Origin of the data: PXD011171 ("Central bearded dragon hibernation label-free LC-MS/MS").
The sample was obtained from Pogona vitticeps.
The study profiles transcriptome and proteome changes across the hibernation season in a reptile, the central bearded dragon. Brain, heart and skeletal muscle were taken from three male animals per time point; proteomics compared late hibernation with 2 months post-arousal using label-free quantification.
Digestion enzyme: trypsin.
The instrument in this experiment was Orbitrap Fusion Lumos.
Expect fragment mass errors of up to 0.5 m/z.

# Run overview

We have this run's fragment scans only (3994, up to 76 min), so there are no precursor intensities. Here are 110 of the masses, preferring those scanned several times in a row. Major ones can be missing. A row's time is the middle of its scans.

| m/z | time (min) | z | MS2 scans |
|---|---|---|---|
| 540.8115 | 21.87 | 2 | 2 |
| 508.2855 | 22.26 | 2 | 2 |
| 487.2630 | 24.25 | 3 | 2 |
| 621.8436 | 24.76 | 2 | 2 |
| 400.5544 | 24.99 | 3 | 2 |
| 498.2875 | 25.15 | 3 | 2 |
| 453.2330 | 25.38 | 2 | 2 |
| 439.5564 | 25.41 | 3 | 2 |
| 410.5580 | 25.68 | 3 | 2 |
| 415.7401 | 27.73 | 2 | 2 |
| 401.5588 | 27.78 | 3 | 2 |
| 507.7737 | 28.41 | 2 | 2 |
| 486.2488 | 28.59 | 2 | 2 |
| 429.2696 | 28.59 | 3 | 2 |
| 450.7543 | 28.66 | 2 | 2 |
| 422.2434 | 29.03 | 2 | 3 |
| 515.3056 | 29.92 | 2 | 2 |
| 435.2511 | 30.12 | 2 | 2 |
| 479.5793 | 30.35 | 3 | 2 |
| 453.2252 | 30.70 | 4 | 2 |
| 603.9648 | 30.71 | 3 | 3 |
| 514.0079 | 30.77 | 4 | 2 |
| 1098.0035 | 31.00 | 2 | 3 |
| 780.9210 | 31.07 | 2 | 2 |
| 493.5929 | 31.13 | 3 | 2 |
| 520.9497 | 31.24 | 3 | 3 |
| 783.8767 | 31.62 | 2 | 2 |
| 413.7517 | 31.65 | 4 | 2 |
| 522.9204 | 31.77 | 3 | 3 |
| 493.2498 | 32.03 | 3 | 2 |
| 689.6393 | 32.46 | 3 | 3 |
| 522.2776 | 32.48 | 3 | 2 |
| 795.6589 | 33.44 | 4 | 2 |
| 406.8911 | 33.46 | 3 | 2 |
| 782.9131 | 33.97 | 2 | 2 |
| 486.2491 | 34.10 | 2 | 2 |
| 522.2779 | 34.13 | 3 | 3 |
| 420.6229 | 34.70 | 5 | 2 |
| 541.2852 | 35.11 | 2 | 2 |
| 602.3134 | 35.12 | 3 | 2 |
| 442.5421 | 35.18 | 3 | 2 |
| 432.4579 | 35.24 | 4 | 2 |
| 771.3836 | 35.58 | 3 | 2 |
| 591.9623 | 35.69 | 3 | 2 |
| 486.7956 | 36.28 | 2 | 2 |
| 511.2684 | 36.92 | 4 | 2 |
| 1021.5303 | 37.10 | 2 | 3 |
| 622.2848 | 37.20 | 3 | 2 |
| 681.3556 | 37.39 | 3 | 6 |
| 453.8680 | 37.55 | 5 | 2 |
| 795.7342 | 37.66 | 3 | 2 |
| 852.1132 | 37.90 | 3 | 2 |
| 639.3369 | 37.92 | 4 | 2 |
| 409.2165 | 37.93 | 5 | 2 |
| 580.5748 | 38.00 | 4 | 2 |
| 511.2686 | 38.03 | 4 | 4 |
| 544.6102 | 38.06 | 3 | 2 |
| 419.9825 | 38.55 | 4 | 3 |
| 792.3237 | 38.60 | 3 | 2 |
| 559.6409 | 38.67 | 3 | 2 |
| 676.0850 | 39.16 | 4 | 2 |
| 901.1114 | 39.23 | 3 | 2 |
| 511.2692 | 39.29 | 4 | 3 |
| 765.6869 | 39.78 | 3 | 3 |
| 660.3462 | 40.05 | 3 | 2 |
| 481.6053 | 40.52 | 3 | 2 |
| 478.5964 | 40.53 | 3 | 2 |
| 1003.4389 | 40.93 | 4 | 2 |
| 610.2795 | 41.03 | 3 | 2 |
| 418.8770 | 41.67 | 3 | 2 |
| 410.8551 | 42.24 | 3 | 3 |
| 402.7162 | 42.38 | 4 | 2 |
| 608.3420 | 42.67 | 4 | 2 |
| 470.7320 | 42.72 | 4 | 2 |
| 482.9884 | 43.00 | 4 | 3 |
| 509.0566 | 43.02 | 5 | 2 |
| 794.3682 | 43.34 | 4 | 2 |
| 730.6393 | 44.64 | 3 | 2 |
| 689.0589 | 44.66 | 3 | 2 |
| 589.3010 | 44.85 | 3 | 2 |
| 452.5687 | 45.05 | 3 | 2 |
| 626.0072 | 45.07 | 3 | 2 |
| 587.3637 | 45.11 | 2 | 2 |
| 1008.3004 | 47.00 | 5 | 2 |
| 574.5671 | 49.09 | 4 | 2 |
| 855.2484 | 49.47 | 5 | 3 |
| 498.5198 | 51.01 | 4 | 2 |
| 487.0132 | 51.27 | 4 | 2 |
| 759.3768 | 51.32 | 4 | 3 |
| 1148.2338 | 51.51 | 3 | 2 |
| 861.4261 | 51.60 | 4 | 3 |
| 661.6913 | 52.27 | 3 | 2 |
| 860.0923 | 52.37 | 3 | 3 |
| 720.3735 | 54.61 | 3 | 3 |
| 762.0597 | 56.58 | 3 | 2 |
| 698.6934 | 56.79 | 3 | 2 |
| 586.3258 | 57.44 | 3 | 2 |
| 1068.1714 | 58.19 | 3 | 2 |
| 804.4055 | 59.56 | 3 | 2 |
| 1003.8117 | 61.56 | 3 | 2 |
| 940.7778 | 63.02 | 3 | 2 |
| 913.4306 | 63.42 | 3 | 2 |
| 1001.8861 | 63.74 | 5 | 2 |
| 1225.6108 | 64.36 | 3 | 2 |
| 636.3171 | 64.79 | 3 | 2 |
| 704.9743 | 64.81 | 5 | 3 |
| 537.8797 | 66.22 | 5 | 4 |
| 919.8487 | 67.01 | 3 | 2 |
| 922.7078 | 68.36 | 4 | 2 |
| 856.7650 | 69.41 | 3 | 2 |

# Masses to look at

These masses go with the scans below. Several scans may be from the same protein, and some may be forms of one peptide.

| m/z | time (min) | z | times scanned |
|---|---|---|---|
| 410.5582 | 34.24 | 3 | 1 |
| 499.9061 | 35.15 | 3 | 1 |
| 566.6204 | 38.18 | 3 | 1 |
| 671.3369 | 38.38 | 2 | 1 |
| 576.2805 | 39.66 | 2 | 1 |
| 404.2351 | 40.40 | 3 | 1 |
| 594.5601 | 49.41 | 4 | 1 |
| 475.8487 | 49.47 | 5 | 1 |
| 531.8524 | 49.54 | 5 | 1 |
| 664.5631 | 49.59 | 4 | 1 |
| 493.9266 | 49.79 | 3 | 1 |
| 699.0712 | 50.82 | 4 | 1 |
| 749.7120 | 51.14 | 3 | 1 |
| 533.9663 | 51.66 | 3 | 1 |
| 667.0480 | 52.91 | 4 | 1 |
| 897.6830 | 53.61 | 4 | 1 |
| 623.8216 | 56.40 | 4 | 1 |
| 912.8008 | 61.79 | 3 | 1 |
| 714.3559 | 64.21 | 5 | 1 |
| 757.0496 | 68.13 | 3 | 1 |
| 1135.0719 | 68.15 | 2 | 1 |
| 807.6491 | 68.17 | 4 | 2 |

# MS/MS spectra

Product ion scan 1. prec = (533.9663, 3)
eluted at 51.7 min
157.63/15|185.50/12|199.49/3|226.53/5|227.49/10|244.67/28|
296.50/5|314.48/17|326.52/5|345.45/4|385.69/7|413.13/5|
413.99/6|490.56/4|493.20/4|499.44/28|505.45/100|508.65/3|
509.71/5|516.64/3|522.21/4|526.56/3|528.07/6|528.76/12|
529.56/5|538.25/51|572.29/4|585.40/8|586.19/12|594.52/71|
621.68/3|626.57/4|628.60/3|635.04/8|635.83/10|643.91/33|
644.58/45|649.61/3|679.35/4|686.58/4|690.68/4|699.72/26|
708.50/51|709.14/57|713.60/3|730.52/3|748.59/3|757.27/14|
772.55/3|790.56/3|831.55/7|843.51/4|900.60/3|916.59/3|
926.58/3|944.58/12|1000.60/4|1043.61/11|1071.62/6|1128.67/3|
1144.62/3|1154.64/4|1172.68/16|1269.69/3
Call: SPEVLGARGFGIATPK
Assignment confidence: almost certain
From: Glutamate receptor (LOC110088229, A0A6J0V3G7)
Assigned peaks: y15³⁺ at 505.45 | y12²⁺ at 594.52 | y11²⁺ at 538.25 | y14²⁺ at 708.50 | y13²⁺ at 643.91 | y14-H2O²⁺ at 699.72 | b3 at 314.48 | y15²⁺ at 757.27 | b2 at 185.50 | y2-NH3 at 227.49 | y10²⁺ at 509.71 | y3 at 345.45 | b14²⁺ at 679.35 | b5 at 526.56 | b13²⁺ at 628.60 | y8 at 790.56

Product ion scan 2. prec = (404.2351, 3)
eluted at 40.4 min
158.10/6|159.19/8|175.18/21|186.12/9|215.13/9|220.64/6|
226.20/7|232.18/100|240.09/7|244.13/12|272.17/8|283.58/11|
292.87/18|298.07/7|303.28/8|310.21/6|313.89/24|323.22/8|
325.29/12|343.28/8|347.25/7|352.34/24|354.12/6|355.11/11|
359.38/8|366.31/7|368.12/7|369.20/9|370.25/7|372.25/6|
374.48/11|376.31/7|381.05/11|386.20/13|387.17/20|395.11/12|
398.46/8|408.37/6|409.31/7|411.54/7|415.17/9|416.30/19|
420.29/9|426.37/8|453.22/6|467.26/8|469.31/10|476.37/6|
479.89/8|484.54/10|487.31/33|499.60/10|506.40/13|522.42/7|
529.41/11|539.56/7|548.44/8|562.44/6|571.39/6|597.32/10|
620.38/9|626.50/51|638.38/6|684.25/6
Call: GGQENVPILKR
Assignment confidence: almost certain
From: Sodium/potassium-transporting ATPase subunit alpha (ATP1A3, A0ABM5ETC5)
Assigned peaks: y5 at 626.50 | y5²⁺ at 313.89 | y1 at 175.18 | y3 at 416.30 | y4 at 529.41 | y7²⁺ at 420.29 | a3 at 215.13 | y2 at 303.28 | b4 at 372.25

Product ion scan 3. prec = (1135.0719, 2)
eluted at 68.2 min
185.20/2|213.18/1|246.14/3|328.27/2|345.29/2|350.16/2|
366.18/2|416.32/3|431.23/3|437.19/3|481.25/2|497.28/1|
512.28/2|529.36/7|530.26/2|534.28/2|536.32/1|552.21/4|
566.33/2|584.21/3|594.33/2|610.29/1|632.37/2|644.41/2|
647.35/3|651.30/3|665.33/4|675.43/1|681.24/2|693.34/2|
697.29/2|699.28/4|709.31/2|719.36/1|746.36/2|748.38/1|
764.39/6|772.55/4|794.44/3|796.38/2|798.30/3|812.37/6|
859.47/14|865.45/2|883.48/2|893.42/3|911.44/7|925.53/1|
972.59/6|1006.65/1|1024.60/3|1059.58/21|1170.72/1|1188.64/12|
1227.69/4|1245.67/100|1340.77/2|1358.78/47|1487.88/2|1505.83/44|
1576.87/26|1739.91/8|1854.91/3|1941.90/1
Call: VLDSDYAFIGESISQDLAVAR
Assignment confidence: almost certain
From: Glutamate receptor (LOC110088229, A0A6J0V3G7)
Assigned peaks: y12 at 1245.67 | y13 at 1358.78 | y14 at 1505.83 | y15 at 1576.87 | y10 at 1059.58 | y8 at 859.47 | y11 at 1188.64 | y16 at 1739.91 | b8 at 911.44 | y5 at 529.36 | y9 at 972.59 | b7 at 764.39 | y12-H2O at 1227.69 | a6 at 665.33 | y7 at 772.55 | b8-H2O at 893.42 | y2 at 246.14 | b9 at 1024.60 | y4 at 416.32 | y17 at 1854.91 | y6 at 644.41 | b7-H2O at 746.36 | b6 at 693.34 | y13-H2O at 1340.77 | a8 at 883.48 | y3 at 345.29 | a2 at 185.20 | b2 at 213.18

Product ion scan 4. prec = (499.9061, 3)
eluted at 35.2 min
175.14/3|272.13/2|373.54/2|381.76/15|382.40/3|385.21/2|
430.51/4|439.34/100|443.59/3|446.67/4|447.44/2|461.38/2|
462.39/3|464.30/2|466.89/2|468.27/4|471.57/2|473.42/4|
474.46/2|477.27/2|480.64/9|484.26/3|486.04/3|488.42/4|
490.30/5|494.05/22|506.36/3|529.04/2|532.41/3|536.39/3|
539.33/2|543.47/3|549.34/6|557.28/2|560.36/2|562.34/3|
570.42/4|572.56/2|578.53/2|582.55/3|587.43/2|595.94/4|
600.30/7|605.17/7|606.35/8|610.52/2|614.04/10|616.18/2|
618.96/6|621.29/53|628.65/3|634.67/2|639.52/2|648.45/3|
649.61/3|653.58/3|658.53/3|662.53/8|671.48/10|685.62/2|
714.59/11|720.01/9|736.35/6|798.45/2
Call: RDSFDDRGSSLSR
Assignment confidence: almost certain
From: Matrin-3 isoform X1 (MATR3, A0A6J0T8A5)
Assigned peaks: y8²⁺ at 439.34 | b5 at 621.29 | prec-H2O³⁺ at 494.05 | y7²⁺ at 381.76 | y12²⁺ at 671.48 | y11²⁺ at 614.04 | y6 at 606.35 | b12²⁺ or y12-H2O²⁺ at 662.53 | b6 at 736.35 | y5 at 549.34 | y10²⁺ at 570.42 | y1 at 175.14 | y4 at 462.39 | b2 at 272.13

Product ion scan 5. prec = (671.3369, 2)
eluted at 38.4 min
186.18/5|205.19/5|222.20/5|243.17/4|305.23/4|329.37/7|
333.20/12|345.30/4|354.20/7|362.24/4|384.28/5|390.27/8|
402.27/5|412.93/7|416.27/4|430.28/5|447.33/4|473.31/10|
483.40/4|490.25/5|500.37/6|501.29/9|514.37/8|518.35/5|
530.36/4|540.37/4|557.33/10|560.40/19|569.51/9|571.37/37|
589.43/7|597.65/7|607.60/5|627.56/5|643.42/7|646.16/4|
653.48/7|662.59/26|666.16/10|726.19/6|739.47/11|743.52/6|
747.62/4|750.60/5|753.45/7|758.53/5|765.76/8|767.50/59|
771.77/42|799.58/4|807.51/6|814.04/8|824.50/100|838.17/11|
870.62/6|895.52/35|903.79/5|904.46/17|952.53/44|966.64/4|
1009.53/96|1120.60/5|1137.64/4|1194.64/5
Call: FGQGGAGPVGGQGPR
Assignment confidence: almost certain
From: Splicing factor, proline- and glutamine-rich isoform X1 (SFPQ, A0A6J0UV14)
Assigned peaks: y9 at 824.50 | y12 at 1009.53 | y8 at 767.50 | y11 at 952.53 | y6 at 571.37 | y10 at 895.52 | prec-H2O²⁺ at 662.59 | b3 at 333.20 | b7-H2O at 557.33 | b6-NH3 at 501.29 | y13²⁺ at 569.51 | b4 at 390.27 | y5 at 514.37 | y7-NH3 at 653.48 | b9-H2O at 753.45 | y3 at 329.37 | y9²⁺ at 412.93 | b6-H2O at 500.37 | y9-NH3 at 807.51 | y13-NH3 at 1120.60 | y14 at 1194.64 | b5-NH3 at 430.28 | b6 at 518.35 | y8²⁺ at 384.28 | b2 at 205.19 | a6 at 490.25 | y13 at 1137.64 | b5 at 447.33 | a3 at 305.23 | a4 at 362.24

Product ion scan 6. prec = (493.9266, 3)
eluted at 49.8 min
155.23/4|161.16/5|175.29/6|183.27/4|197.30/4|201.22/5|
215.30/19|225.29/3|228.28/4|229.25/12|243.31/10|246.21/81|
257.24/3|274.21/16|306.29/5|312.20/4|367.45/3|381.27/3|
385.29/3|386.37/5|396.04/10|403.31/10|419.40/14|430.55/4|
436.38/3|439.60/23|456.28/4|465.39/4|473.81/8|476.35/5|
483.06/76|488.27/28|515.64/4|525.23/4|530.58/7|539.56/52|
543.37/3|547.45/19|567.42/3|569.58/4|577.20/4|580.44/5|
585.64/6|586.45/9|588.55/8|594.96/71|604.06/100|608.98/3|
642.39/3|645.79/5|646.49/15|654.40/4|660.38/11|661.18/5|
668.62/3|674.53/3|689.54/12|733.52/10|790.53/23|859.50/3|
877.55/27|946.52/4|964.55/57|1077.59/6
Call: C[Carbamidomethyl]IELSSGSVKLMR
Assignment confidence: almost certain
From: Sodium/potassium-transporting ATPase subunit alpha (ATP1A3, A0ABM5ETC5)
Assigned peaks: y11²⁺ at 604.06 | a2 at 246.21 | y9²⁺ at 483.06 | y11-H2O²⁺ at 594.96 | y9 at 964.55 | y10²⁺ at 539.56 | y8 at 877.55 | y8²⁺ at 439.60 | y7 at 790.53 | y4 at 547.45 | b2 at 274.21 | y5 at 646.49 | y3 at 419.40 | y12²⁺ at 660.38 | y6 at 733.52 | b3 or y11³⁺ at 403.31 | y7²⁺ at 396.04 | y9-H2O²⁺ at 473.81 | y10 at 1077.59 | y1 at 175.29 | y2 at 306.29 | y6²⁺ at 367.45 | b3-H2O at 385.29

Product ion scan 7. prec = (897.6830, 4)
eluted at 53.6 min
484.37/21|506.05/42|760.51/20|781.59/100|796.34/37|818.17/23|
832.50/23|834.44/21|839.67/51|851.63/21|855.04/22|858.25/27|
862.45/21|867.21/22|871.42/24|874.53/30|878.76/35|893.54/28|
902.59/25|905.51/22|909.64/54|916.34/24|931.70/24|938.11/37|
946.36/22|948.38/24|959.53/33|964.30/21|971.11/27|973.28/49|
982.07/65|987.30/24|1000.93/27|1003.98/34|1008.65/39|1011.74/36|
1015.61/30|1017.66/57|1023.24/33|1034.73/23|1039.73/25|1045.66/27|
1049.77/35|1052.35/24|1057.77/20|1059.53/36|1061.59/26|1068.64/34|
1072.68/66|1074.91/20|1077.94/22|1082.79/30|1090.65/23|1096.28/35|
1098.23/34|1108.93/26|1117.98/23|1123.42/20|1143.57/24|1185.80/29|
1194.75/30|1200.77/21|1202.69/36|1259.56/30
Call: RSSNC[Carbamidomethyl]AADNHFNNSASASAATGPNLYQPSLPLVR
Assignment confidence: highly likely
From: Gamma-aminobutyric acid type B receptor subunit 1 (GABBR1, A0ABM5FHS2)
Assigned peaks: y7 at 781.59 | y9 at 1072.68 | b19²⁺ at 982.07 | b20²⁺ at 1017.66 | y8 at 909.64 | b25³⁺ at 839.67 | y10 at 1185.80 | prec-H2O⁴⁺ at 893.54 | b18²⁺ at 946.36 | y4 at 484.37 | b8 at 862.45 | a8 at 834.44

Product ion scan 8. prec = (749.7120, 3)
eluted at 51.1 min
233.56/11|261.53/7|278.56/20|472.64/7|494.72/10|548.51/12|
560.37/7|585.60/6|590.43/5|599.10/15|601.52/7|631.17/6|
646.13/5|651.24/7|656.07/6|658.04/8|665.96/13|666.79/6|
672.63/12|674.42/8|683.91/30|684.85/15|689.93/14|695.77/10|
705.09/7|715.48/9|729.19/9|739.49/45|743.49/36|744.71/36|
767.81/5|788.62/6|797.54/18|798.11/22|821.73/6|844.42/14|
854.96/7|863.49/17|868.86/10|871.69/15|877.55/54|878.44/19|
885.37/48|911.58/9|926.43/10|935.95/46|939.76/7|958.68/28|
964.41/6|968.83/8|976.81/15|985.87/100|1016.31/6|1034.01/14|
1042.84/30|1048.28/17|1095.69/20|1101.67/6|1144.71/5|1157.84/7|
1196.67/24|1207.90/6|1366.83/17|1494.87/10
Call: YNTDC[Carbamidomethyl]VQGLTHSKAAEILAR
Assignment confidence: almost certain
From: Sodium/potassium-transporting ATPase subunit alpha (ATP1A3, A0ABM5ETC5)
Assigned peaks: y18²⁺ at 985.87 | y16²⁺ at 877.55 | b17-H2O²⁺ at 935.95 | y7 at 743.49 | y13²⁺ at 683.91 | y19²⁺ at 1042.84 | y9 at 958.68 | y11 at 1196.67 | y10 at 1095.69 | y15²⁺ at 797.54 | y13 at 1366.83 | b7-H2O at 863.49 | y8 at 871.69 | y11²⁺ at 599.10 | y6 at 672.63 | y10²⁺ at 548.51 | y19³⁺ at 695.77 | y14 at 1494.87 | y5 at 601.52 | y16³⁺ at 585.60

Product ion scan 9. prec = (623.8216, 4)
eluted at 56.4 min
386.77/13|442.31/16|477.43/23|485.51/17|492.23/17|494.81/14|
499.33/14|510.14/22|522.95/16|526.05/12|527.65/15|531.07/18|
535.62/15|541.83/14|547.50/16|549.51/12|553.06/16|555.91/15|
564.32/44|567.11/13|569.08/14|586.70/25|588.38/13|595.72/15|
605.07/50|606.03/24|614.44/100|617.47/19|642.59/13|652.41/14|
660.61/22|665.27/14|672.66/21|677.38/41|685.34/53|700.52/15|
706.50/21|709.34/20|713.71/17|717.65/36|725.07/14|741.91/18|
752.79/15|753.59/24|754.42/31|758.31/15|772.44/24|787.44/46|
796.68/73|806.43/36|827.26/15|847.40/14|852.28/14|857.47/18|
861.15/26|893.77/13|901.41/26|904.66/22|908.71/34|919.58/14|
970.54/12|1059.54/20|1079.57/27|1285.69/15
Call: RDVAGDASESALLKC[Carbamidomethyl]IELSSGSVK
Assignment confidence: almost certain
From: Sodium/potassium-transporting ATPase subunit alpha (ATP1A3, A0ABM5ETC5)
Assigned peaks: b6 at 614.44 | y15²⁺ at 796.68 | b7 at 685.34 | b15²⁺ at 787.44 | y6 at 564.32 | y7 at 677.38 | y13²⁺ at 717.65 | y8 at 806.43 | b17²⁺ at 908.71 | b8-H2O at 754.42 | y10 at 1079.57 | y16²⁺ at 861.15 | b9 at 901.41 | b8 at 772.44 | y5 at 477.43 | y17²⁺ at 904.66 | b11 at 1059.54 | b4 at 442.31 | b13 at 1285.69 | y9 at 919.58 | b5 at 499.33 | b10²⁺ at 494.81 | b8²⁺ at 386.77

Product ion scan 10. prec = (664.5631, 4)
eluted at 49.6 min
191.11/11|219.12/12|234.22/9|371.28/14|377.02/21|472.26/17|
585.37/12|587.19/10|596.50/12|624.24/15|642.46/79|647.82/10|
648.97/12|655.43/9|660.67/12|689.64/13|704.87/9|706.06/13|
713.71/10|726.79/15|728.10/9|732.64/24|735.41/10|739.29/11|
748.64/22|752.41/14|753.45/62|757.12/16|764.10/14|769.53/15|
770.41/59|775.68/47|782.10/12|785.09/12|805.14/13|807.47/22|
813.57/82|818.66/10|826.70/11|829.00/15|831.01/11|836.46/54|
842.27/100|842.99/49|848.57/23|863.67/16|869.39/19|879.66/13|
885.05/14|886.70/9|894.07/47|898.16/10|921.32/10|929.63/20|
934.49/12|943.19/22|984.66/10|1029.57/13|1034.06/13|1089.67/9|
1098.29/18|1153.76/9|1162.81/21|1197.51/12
Call: MSIEEVC[Carbamidomethyl]RKYNTDC[Carbamidomethyl]VQGLTHSK
Assignment confidence: almost certain
From: Sodium/potassium-transporting ATPase subunit alpha (ATP1A3, A0ABM5ETC5)
Assigned peaks: y21³⁺ at 842.27 | y6 at 642.46 | y7 at 770.41 | b14²⁺ at 894.07 | y19³⁺ at 775.68 | y18³⁺ at 732.64 | y19²⁺ at 1162.81 | y8 at 869.39 | y18²⁺ at 1098.29 | y4 at 472.26 | y3 at 371.28 | b14-H2O²⁺ at 885.05 | y7-H2O at 752.41 | y9 at 1029.57 | b11²⁺ at 706.06 | b10²⁺ at 648.97 | y5 at 585.37 | b14³⁺ at 596.50 | b15-H2O²⁺ at 934.49 | b2 at 219.12 | a2 at 191.11 | y2 at 234.22

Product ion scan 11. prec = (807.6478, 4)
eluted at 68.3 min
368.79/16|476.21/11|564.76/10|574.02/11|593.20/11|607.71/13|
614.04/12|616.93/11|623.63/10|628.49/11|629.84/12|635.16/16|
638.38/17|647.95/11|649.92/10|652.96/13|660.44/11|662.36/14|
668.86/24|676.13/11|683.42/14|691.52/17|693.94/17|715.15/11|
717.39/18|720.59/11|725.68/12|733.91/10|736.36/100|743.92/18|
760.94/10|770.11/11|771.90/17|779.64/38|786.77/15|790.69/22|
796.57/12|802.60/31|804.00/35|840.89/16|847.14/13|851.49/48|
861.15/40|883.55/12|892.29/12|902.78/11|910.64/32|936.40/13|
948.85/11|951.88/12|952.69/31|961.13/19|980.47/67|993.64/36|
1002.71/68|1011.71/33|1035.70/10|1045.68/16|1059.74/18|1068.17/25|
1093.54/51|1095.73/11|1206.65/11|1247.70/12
Call: DSDSVRGGGKDWPTVYVTTILEDPYVMAR
Assignment confidence: highly likely
From: Glutamate receptor (LOC110088229, A0A6J0V3G7)
Assigned peaks: y6 at 736.36 | b19-H2O²⁺ at 1002.71 | y8 at 980.47 | y9 at 1093.54 | y7 at 851.49 | b16²⁺ at 861.15 | b15²⁺ at 779.64 | b19²⁺ at 1011.71 | b17²⁺ at 910.64 | b20²⁺ at 1068.17 | b18²⁺ at 961.13 | b7 at 717.39 | y6²⁺ at 368.79 | b6 at 660.44 | y4 or a5 at 476.21 | y10 at 1206.65

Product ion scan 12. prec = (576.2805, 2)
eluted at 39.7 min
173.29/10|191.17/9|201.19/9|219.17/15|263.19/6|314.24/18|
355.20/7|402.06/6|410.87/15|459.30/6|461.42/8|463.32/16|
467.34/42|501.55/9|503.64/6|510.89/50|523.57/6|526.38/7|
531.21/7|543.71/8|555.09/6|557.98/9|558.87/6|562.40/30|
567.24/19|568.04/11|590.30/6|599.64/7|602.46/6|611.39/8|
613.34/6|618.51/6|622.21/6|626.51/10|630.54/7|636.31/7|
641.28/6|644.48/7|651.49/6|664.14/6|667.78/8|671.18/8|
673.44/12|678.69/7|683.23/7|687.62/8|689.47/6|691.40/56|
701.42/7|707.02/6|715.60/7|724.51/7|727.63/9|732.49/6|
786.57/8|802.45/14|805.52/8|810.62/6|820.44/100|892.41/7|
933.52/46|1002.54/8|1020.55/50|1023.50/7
Call: MSIEEVC[Carbamidomethyl]RK
Assignment confidence: almost certain
From: Sodium/potassium-transporting ATPase subunit alpha (ATP1A3, A0ABM5ETC5)
Assigned peaks: y6 at 820.44 | y5 at 691.40 | y8 at 1020.55 | y8²⁺ at 510.89 | y7 at 933.52 | y7²⁺ at 467.34 | y4 at 562.40 | prec-H2O²⁺ at 567.24 | b3-H2O at 314.24 | y3 at 463.32 | b2 at 219.17 | y6²⁺ at 410.87 | y6-H2O at 802.45 | y5-H2O at 673.44 | a2 at 191.17 | b2-H2O at 201.19 | y8-H2O at 1002.54 | b6 at 689.47 | b5 at 590.30

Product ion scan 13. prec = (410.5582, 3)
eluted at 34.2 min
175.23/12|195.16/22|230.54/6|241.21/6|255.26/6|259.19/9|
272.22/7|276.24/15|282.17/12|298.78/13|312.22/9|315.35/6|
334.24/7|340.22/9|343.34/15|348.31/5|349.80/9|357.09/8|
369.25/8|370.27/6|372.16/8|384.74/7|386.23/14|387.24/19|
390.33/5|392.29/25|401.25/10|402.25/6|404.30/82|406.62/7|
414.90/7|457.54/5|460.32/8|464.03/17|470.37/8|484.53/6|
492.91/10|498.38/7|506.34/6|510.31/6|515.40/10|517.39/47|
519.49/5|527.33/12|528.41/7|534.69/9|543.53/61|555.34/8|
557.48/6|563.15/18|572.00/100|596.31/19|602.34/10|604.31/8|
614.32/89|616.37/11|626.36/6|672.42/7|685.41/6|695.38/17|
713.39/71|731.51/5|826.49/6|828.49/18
Call: SGTRPDVIQTR
Assignment confidence: almost certain
From: Glutathione S-transferase (LOC140701302, A0ABM5G7G2)
Assigned peaks: y10²⁺ at 572.00 | b6 at 614.32 | y3 at 404.30 | b7 at 713.39 | y9²⁺ at 543.53 | y4 at 517.39 | y3-NH3 at 387.24 | b6-H2O at 596.31 | y7 at 828.49 | b7-H2O at 695.38 | y2 at 276.24 | y3-H2O at 386.23 | b6-H2O²⁺ at 298.78 | y1 at 175.23 | y5 at 616.37 | y8²⁺ at 492.91 | y2-NH3 or y4²⁺ at 259.19 | y7²⁺ at 414.90 | b8 at 826.49 | y6 at 731.51

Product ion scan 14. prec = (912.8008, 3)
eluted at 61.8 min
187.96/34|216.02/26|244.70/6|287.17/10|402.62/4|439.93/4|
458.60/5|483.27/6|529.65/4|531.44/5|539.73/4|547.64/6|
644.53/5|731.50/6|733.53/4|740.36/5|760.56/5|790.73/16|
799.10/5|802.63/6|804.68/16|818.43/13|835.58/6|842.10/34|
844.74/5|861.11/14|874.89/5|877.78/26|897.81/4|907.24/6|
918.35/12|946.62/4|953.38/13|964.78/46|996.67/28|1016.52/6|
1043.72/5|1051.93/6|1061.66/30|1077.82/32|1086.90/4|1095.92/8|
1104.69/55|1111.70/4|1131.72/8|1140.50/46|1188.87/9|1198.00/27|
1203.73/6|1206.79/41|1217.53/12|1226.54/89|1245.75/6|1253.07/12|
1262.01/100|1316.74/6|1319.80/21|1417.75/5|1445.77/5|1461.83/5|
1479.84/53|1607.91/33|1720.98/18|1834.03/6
Relative to scan 6, this peptide measures about 1256.62 Da heavier. Shared peaks include that scan's y4, y6, y7, y8, y9, y10 and y10²⁺.
Call: DVAGDASESALLKC[Carbamidomethyl]IELSSGSVKLMR
Assignment confidence: almost certain
From: Sodium/potassium-transporting ATPase subunit alpha (ATP1A3, A0ABM5ETC5)
Assigned peaks: y24²⁺ at 1262.01 | y23²⁺ at 1226.54 | y20²⁺ at 1104.69 | y13 at 1479.84 | y9 at 964.78 | y21²⁺ at 1140.50 | y11 at 1206.79 | y14 at 1607.91 | y10 at 1077.82 | y18²⁺ at 996.67 | y22²⁺ at 1198.00 | y8 at 877.78 | y12 at 1319.80 | y15 at 1720.98 | y14²⁺ at 804.68 | y7 at 790.73 | y15²⁺ at 861.11 | y17²⁺ at 953.38 | y23-H2O²⁺ at 1217.53 | y24-H2O²⁺ at 1253.07 | y22-H2O²⁺ or y11-H2O at 1188.87 | y16 at 1834.03 | prec-H2O³⁺ at 907.24 | y4 at 547.64 | b11 at 1016.52 | y13-H2O at 1461.83 | b14 at 1417.75 | y22³⁺ at 799.10 | y25³⁺ at 874.89 | y6 at 733.53 | y10²⁺ at 539.73 | b12-H2O at 1111.70 | y9-H2O at 946.62

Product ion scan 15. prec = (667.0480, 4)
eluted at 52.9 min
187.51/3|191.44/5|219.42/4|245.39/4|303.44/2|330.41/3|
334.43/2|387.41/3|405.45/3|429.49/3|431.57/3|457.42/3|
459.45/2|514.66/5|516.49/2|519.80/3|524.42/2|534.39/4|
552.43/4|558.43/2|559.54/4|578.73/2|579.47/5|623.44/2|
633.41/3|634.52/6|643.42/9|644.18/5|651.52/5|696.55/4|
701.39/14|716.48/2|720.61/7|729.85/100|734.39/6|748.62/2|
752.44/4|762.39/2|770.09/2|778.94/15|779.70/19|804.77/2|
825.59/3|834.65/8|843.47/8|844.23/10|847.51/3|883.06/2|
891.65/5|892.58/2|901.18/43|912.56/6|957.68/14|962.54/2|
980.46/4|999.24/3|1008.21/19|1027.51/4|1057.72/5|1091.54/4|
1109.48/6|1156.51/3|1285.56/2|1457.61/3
Call: SMEGFVTLDEVGDEEDSEHQKQR
Assignment confidence: almost certain
From: Matrin-3 isoform X1 (MATR3, A0A6J0T8A5)
Assigned peaks: y15²⁺ at 901.18 | y17²⁺ at 1008.21 | y13²⁺ at 778.94 | y16²⁺ at 957.68 | y10²⁺ at 643.42 | y14-H2O²⁺ at 834.65 | y14²⁺ at 843.47 | b7-H2O at 734.39 | y7 at 912.56 | b10 at 1109.48 | y18²⁺ at 1057.72 | b6 at 651.52 | y5 at 696.55 | y8 at 1027.51 | b5 at 552.43 | b7 at 752.44 | y4 at 559.54 | b9 at 980.46 | b10-H2O at 1091.54 | y12 at 1457.61 | y9 at 1156.51 | y6 at 825.59 | b8-H2O at 847.51 | b9-H2O at 962.54 | y10 at 1285.56

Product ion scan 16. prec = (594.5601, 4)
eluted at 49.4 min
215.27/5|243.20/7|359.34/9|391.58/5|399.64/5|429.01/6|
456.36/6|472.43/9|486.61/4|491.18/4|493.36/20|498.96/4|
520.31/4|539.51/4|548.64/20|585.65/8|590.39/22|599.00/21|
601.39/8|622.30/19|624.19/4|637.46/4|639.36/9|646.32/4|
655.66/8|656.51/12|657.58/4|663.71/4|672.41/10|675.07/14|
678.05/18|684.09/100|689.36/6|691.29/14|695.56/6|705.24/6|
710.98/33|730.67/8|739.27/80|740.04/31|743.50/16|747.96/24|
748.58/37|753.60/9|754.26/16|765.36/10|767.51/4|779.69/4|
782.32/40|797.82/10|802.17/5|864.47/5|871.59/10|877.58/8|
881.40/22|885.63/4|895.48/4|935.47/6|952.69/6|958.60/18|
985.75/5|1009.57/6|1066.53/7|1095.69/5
Relative to scan 8, this peptide measures about 128.10 Da heavier. Shared peaks include scan 8's y9, y10, y10²⁺, y11²⁺, y13²⁺, y15²⁺, y16²⁺ and y18²⁺.
Call: KYNTDC[Carbamidomethyl]VQGLTHSKAAEILAR
Assignment confidence: almost certain
From: Sodium/potassium-transporting ATPase subunit alpha (ATP1A3, A0ABM5ETC5)
Assigned peaks: y13²⁺ at 684.09 | b6 at 782.32 | b19³⁺ at 710.98 | y14²⁺ at 747.96 | b7 at 881.40 | y11²⁺ at 599.00 | y10²⁺ at 548.64 | b5 at 622.30 | y9 at 958.60 | y7 at 743.50 | y13-H2O²⁺ at 675.07 | y6 at 672.41 | y8 at 871.59 | y15²⁺ at 797.82 | b6-NH3 at 765.36 | y3 at 359.34 | y4 at 472.43 | y12²⁺ at 655.66 | y5 at 601.39 | y16²⁺ at 877.58 | b9 at 1066.53 | b17²⁺ at 952.69 | y10 at 1095.69 | y18²⁺ at 985.75 | b7-NH3 at 864.47

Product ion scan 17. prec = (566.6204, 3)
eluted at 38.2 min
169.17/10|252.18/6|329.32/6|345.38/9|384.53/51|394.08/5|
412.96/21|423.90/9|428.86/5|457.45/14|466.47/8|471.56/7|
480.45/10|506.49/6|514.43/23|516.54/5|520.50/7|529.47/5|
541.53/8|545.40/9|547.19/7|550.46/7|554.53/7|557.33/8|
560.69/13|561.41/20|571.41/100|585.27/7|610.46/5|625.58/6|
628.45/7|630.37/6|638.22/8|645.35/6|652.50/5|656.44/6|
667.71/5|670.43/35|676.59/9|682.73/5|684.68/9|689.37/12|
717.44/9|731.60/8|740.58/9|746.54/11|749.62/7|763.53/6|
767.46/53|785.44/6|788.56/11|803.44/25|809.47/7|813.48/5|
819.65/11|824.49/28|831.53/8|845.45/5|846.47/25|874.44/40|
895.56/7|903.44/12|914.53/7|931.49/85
Against scan 5, the neutral mass is about 356.18 Da heavier. Shared peaks include scan 5's y5, y6, y8, y8²⁺, y9, y9²⁺ and y10. Shifted by that mass: scan 5's b2 to 561.41 (b5 here), b3 to 689.37 (b6 here), b4 to 746.54 (b7 here), b5 to 803.44 (b8 here), b6 to 874.44 (b9 here).
Call: AERFGQGGAGPVGGQGPR
Assignment confidence: almost certain
From: Splicing factor, proline- and glutamine-rich isoform X1 (SFPQ, A0A6J0UV14)
Assigned peaks: y6 at 571.41 | b10 at 931.49 | y8 at 767.46 | y8²⁺ at 384.53 | b9 at 874.44 | y7 at 670.43 | y9 at 824.49 | b8 at 803.44 | y5 at 514.43 | y9²⁺ at 412.96 | b5 at 561.41 | y4 or b10-H2O²⁺ at 457.45 | b6 at 689.37 | b7 at 746.54 | b6²⁺ at 345.38 | b15-H2O²⁺ at 676.59 | b10²⁺ at 466.47 | y10 at 895.56 | y16²⁺ at 749.62 | b8-H2O at 785.44 | y7-H2O at 652.50

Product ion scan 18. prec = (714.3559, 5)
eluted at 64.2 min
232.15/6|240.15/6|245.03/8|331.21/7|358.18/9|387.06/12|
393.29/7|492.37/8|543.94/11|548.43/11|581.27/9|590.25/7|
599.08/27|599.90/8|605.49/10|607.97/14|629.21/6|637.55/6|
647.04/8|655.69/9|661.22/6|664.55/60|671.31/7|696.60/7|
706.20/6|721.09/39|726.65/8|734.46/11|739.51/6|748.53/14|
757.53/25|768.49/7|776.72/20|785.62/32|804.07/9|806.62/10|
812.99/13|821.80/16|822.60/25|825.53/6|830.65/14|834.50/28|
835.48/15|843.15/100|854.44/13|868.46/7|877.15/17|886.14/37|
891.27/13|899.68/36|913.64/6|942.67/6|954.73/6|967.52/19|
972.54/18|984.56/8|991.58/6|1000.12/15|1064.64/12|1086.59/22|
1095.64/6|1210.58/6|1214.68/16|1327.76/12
Call: AC[Carbamidomethyl]VIHGTDLKDMTAEQIDEILQNHTEIVFAR
Assignment confidence: almost certain
From: Sodium/potassium-transporting ATPase subunit alpha (ATP1A3, A0ABM5ETC5)
Assigned peaks: y14²⁺ at 843.15 | y11²⁺ at 664.55 | y12²⁺ at 721.09 | b16²⁺ at 886.14 | y15²⁺ at 899.68 | y13²⁺ or b21³⁺ at 785.62 | b14²⁺ at 757.53 | y9 at 1086.59 | b9 at 967.52 | y8 at 972.54 | b16-H2O²⁺ at 877.15 | b15²⁺ at 821.80 | y10 at 1214.68 | b18²⁺ at 1000.12 | y7 at 835.48 | y10²⁺ at 607.97 | b15-H2O²⁺ at 812.99 | b8 at 854.44 | b19²⁺ at 1064.64 | y11 at 1327.76 | y6 at 734.46 | y9²⁺ at 543.94 | b10²⁺ or b15³⁺ at 548.43 | y5 at 605.49 | b5 at 581.27 | y4 at 492.37 | b3 at 331.21 | y3 at 393.29 | b12²⁺ at 671.31 | b17²⁺ at 942.67 | b11 at 1210.58 | b10 at 1095.64 | b7 at 739.51 | b2 at 232.15

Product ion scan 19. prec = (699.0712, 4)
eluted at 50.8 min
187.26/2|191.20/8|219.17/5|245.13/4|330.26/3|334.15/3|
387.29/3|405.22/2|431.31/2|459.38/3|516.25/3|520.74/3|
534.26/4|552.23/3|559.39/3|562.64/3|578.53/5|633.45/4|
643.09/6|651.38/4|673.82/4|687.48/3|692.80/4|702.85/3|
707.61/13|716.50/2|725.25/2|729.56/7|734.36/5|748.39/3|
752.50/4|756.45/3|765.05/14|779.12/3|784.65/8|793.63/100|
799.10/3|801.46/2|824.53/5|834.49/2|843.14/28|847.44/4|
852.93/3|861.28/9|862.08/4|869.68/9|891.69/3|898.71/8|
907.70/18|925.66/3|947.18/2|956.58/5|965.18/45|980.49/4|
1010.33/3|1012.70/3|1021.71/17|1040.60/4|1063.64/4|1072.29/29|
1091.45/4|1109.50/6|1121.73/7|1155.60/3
Relative to scan 15, the neutral mass is about 128.09 Da heavier. Shared peaks include that scan's b5, b6, b7, b9 and b10. Moved by the same mass, divided by the ion's charge: scan 15's y4 to 687.48 (y5 here), y5 to 824.53 (y6 here), y7 to 1040.60 (y8 here), y8 to 1155.60 (y9 here), y10²⁺ to 707.61 (y11²⁺ here).
Call: SMEGFVTLDEVGDEEDSEHQKQRK
Assignment confidence: almost certain
From: Matrin-3 isoform X1 (MATR3, A0A6J0T8A5)
Assigned peaks: y13²⁺ at 793.63 | y16²⁺ at 965.18 | y18²⁺ at 1072.29 | y14²⁺ at 843.14 | y15²⁺ at 907.70 | y17²⁺ at 1021.71 | y12²⁺ at 765.05 | y11²⁺ at 707.61 | y13-H2O²⁺ at 784.65 | a2 at 191.20 | y19²⁺ at 1121.73 | b10 at 1109.50 | y6 at 824.53 | b7-H2O at 734.36 | b2 at 219.17 | b9 at 980.49 | b6 at 651.38 | y8 at 1040.60 | b8-H2O at 847.44 | b5-H2O at 534.26 | b7 at 752.50 | b5 at 552.23 | y5 at 687.48 | y4 at 559.39 | y9 at 1155.60 | b4 at 405.22 | y3 at 431.31

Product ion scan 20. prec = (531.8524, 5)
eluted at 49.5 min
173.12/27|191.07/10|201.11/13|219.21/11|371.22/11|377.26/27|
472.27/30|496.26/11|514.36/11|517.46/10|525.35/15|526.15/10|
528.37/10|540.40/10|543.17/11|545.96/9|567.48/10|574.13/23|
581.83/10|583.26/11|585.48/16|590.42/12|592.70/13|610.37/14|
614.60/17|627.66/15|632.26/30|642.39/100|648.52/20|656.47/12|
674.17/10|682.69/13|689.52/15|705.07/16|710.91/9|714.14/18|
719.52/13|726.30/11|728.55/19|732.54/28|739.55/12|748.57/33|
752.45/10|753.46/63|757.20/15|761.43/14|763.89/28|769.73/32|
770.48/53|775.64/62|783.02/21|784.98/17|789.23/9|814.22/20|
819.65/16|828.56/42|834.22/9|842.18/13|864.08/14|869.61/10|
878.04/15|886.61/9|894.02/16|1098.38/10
The same neutral mass as scan 10, at another charge and at about the same time. Shared peaks include that scan's y3, y4, y5, y6, y7, y8, y18²⁺ and y19³⁺.
Call: MSIEEVC[Carbamidomethyl]RKYNTDC[Carbamidomethyl]VQGLTHSK
Assignment confidence: almost certain
From: Sodium/potassium-transporting ATPase subunit alpha (ATP1A3, A0ABM5ETC5)
Assigned peaks: y6 at 642.39 | y19³⁺ at 775.64 | y7 at 770.48 | y4 at 472.27 | b13²⁺ at 814.22 | y5 at 585.48 | b14²⁺ at 894.02 | b6 or y17³⁺ at 689.52 | b2-H2O at 201.11 | b5 at 590.42 | y3 at 371.22 | b2 at 219.21 | a2 at 191.07 | prec-H2O⁵⁺ at 528.37 | y8 at 869.61 | y18²⁺ at 1098.38 | y7-H2O at 752.45 | b9²⁺ or y5-H2O at 567.48

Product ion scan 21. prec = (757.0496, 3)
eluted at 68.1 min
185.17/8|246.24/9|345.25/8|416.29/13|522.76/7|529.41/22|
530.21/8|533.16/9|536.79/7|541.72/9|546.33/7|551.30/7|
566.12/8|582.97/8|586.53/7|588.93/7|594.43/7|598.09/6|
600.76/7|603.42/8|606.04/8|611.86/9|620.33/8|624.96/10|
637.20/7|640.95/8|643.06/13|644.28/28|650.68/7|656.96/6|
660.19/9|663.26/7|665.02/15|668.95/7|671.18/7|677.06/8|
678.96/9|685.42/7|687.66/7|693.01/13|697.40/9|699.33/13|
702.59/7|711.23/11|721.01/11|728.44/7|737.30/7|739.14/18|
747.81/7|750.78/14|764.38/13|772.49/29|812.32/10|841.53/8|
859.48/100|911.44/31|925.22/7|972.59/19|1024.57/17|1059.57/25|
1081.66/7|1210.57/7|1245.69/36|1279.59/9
The same neutral mass as scan 3, at another charge and at about the same time. The peaks in common include that scan's y4, y5, y6, y7, y8, y9, y10 and y12.
Call: VLDSDYAFIGESISQDLAVAR
Assignment confidence: almost certain
From: Glutamate receptor (LOC110088229, A0A6J0V3G7)
Assigned peaks: y8 at 859.48 | y12 at 1245.69 | b8 at 911.44 | y7 at 772.49 | y6 at 644.28 | y10 at 1059.57 | y5 at 529.41 | y9 at 972.59 | b9 at 1024.57 | b7 at 764.38 | y4 at 416.29 | y2 at 246.24 | b12-H2O at 1279.59 | b10²⁺ at 541.72 | y8-H2O at 841.53 | y3 at 345.25 | b11²⁺ at 606.04 | a2 at 185.17 | b10 at 1081.66 | b11 at 1210.57

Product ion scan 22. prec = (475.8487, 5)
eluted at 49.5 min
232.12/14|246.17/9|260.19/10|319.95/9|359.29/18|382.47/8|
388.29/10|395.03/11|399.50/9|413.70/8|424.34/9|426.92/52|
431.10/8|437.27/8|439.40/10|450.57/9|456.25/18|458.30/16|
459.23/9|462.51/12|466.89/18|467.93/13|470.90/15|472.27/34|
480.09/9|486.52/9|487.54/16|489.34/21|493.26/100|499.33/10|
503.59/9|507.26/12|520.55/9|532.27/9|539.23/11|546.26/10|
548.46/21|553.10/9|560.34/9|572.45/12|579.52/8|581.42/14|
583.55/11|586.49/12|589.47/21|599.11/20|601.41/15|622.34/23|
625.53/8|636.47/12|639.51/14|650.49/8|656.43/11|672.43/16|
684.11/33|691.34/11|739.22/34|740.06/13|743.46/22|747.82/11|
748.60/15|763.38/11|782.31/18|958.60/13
The same neutral mass as scan 16, at another charge and at about the same time. Shared peaks include scan 16's y3, y5, y6, y7, y9, y10²⁺, y11²⁺ and y13²⁺.
Call: KYNTDC[Carbamidomethyl]VQGLTHSKAAEILAR
Assignment confidence: almost certain
From: Sodium/potassium-transporting ATPase subunit alpha (ATP1A3, A0ABM5ETC5)
Assigned peaks: y13²⁺ at 684.11 | b5 at 622.34 | y7 at 743.46 | y10²⁺ at 548.46 | y11²⁺ at 599.11 | b6 at 782.31 | y3 at 359.29 | y6 at 672.43 | y5 at 601.41 | y9 at 958.60 | b4 at 507.26 | y2 at 246.17

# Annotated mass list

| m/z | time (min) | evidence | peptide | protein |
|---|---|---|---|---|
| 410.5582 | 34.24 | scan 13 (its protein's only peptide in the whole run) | SGTRPDVIQTR | Glutathione S-transferase (A0ABM5G7G2) (rests on one peptide) |
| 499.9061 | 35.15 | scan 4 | RDSFDDRGSSLSR | MATR3 |
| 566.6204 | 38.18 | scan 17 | AERFGQGGAGPVGGQGPR | SFPQ |
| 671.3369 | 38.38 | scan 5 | FGQGGAGPVGGQGPR | SFPQ |
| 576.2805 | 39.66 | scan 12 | MSIEEVC[Carbamidomethyl]RK | ATP1A3 |
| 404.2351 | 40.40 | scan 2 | GGQENVPILKR | ATP1A3 |
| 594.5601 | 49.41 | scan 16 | KYNTDC[Carbamidomethyl]VQGLTHSKAAEILAR | ATP1A3 |
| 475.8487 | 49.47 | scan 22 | KYNTDC[Carbamidomethyl]VQGLTHSKAAEILAR | ATP1A3 |
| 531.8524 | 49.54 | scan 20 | MSIEEVC[Carbamidomethyl]RKYNTDC[Carbamidomethyl]VQGLTHSK | ATP1A3 |
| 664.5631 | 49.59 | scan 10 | MSIEEVC[Carbamidomethyl]RKYNTDC[Carbamidomethyl]VQGLTHSK | ATP1A3 |
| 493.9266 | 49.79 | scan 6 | C[Carbamidomethyl]IELSSGSVKLMR | ATP1A3 |
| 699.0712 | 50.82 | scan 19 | SMEGFVTLDEVGDEEDSEHQKQRK | MATR3 |
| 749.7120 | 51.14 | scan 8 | YNTDC[Carbamidomethyl]VQGLTHSKAAEILAR | ATP1A3 |
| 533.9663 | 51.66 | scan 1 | SPEVLGARGFGIATPK | Glutamate receptor (A0A6J0V3G7) |
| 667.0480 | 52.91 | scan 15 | SMEGFVTLDEVGDEEDSEHQKQR | MATR3 |
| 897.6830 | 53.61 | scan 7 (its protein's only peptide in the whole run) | RSSNC[Carbamidomethyl]AADNHFNNSASASAATGPNLYQPSLPLVR | GABBR1 (rests on one peptide) |
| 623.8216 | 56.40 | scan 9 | RDVAGDASESALLKC[Carbamidomethyl]IELSSGSVK | ATP1A3 |
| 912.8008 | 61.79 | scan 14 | DVAGDASESALLKC[Carbamidomethyl]IELSSGSVKLMR | ATP1A3 |
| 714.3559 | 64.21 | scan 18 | AC[Carbamidomethyl]VIHGTDLKDMTAEQIDEILQNHTEIVFAR | ATP1A3 |
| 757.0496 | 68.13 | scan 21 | VLDSDYAFIGESISQDLAVAR | Glutamate receptor (A0A6J0V3G7) |
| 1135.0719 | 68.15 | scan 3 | VLDSDYAFIGESISQDLAVAR | Glutamate receptor (A0A6J0V3G7) |
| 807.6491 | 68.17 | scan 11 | DSDSVRGGGKDWPTVYVTTILEDPYVMAR | Glutamate receptor (A0A6J0V3G7) |

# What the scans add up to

- Scans 1, 3, 11 and 21: 3 peptides of Glutamate receptor (LOC110088229, A0A6J0V3G7). These scans cover residues 36-64, 328-348 and 355-370 of its 484 residues.
- Scans 2, 6, 8, 9, 10, 12, 14, 16, 18, 20 and 22: 9 peptides of Sodium/potassium-transporting ATPase subunit alpha (ATP1A3, A0ABM5ETC5). These scans cover residues 50-78, 439-475 and 666-696 of its 1027 residues.
- Scans 4, 15 and 19: 3 peptides of Matrin-3 isoform X1 (MATR3, A0A6J0T8A5). These scans cover residues 187-199 and 719-742 of its 883 residues.
- Scans 5 and 17: 2 peptides of Splicing factor, proline- and glutamine-rich isoform X1 (SFPQ, A0A6J0UV14). These scans cover residues 678-695 of its 721 residues.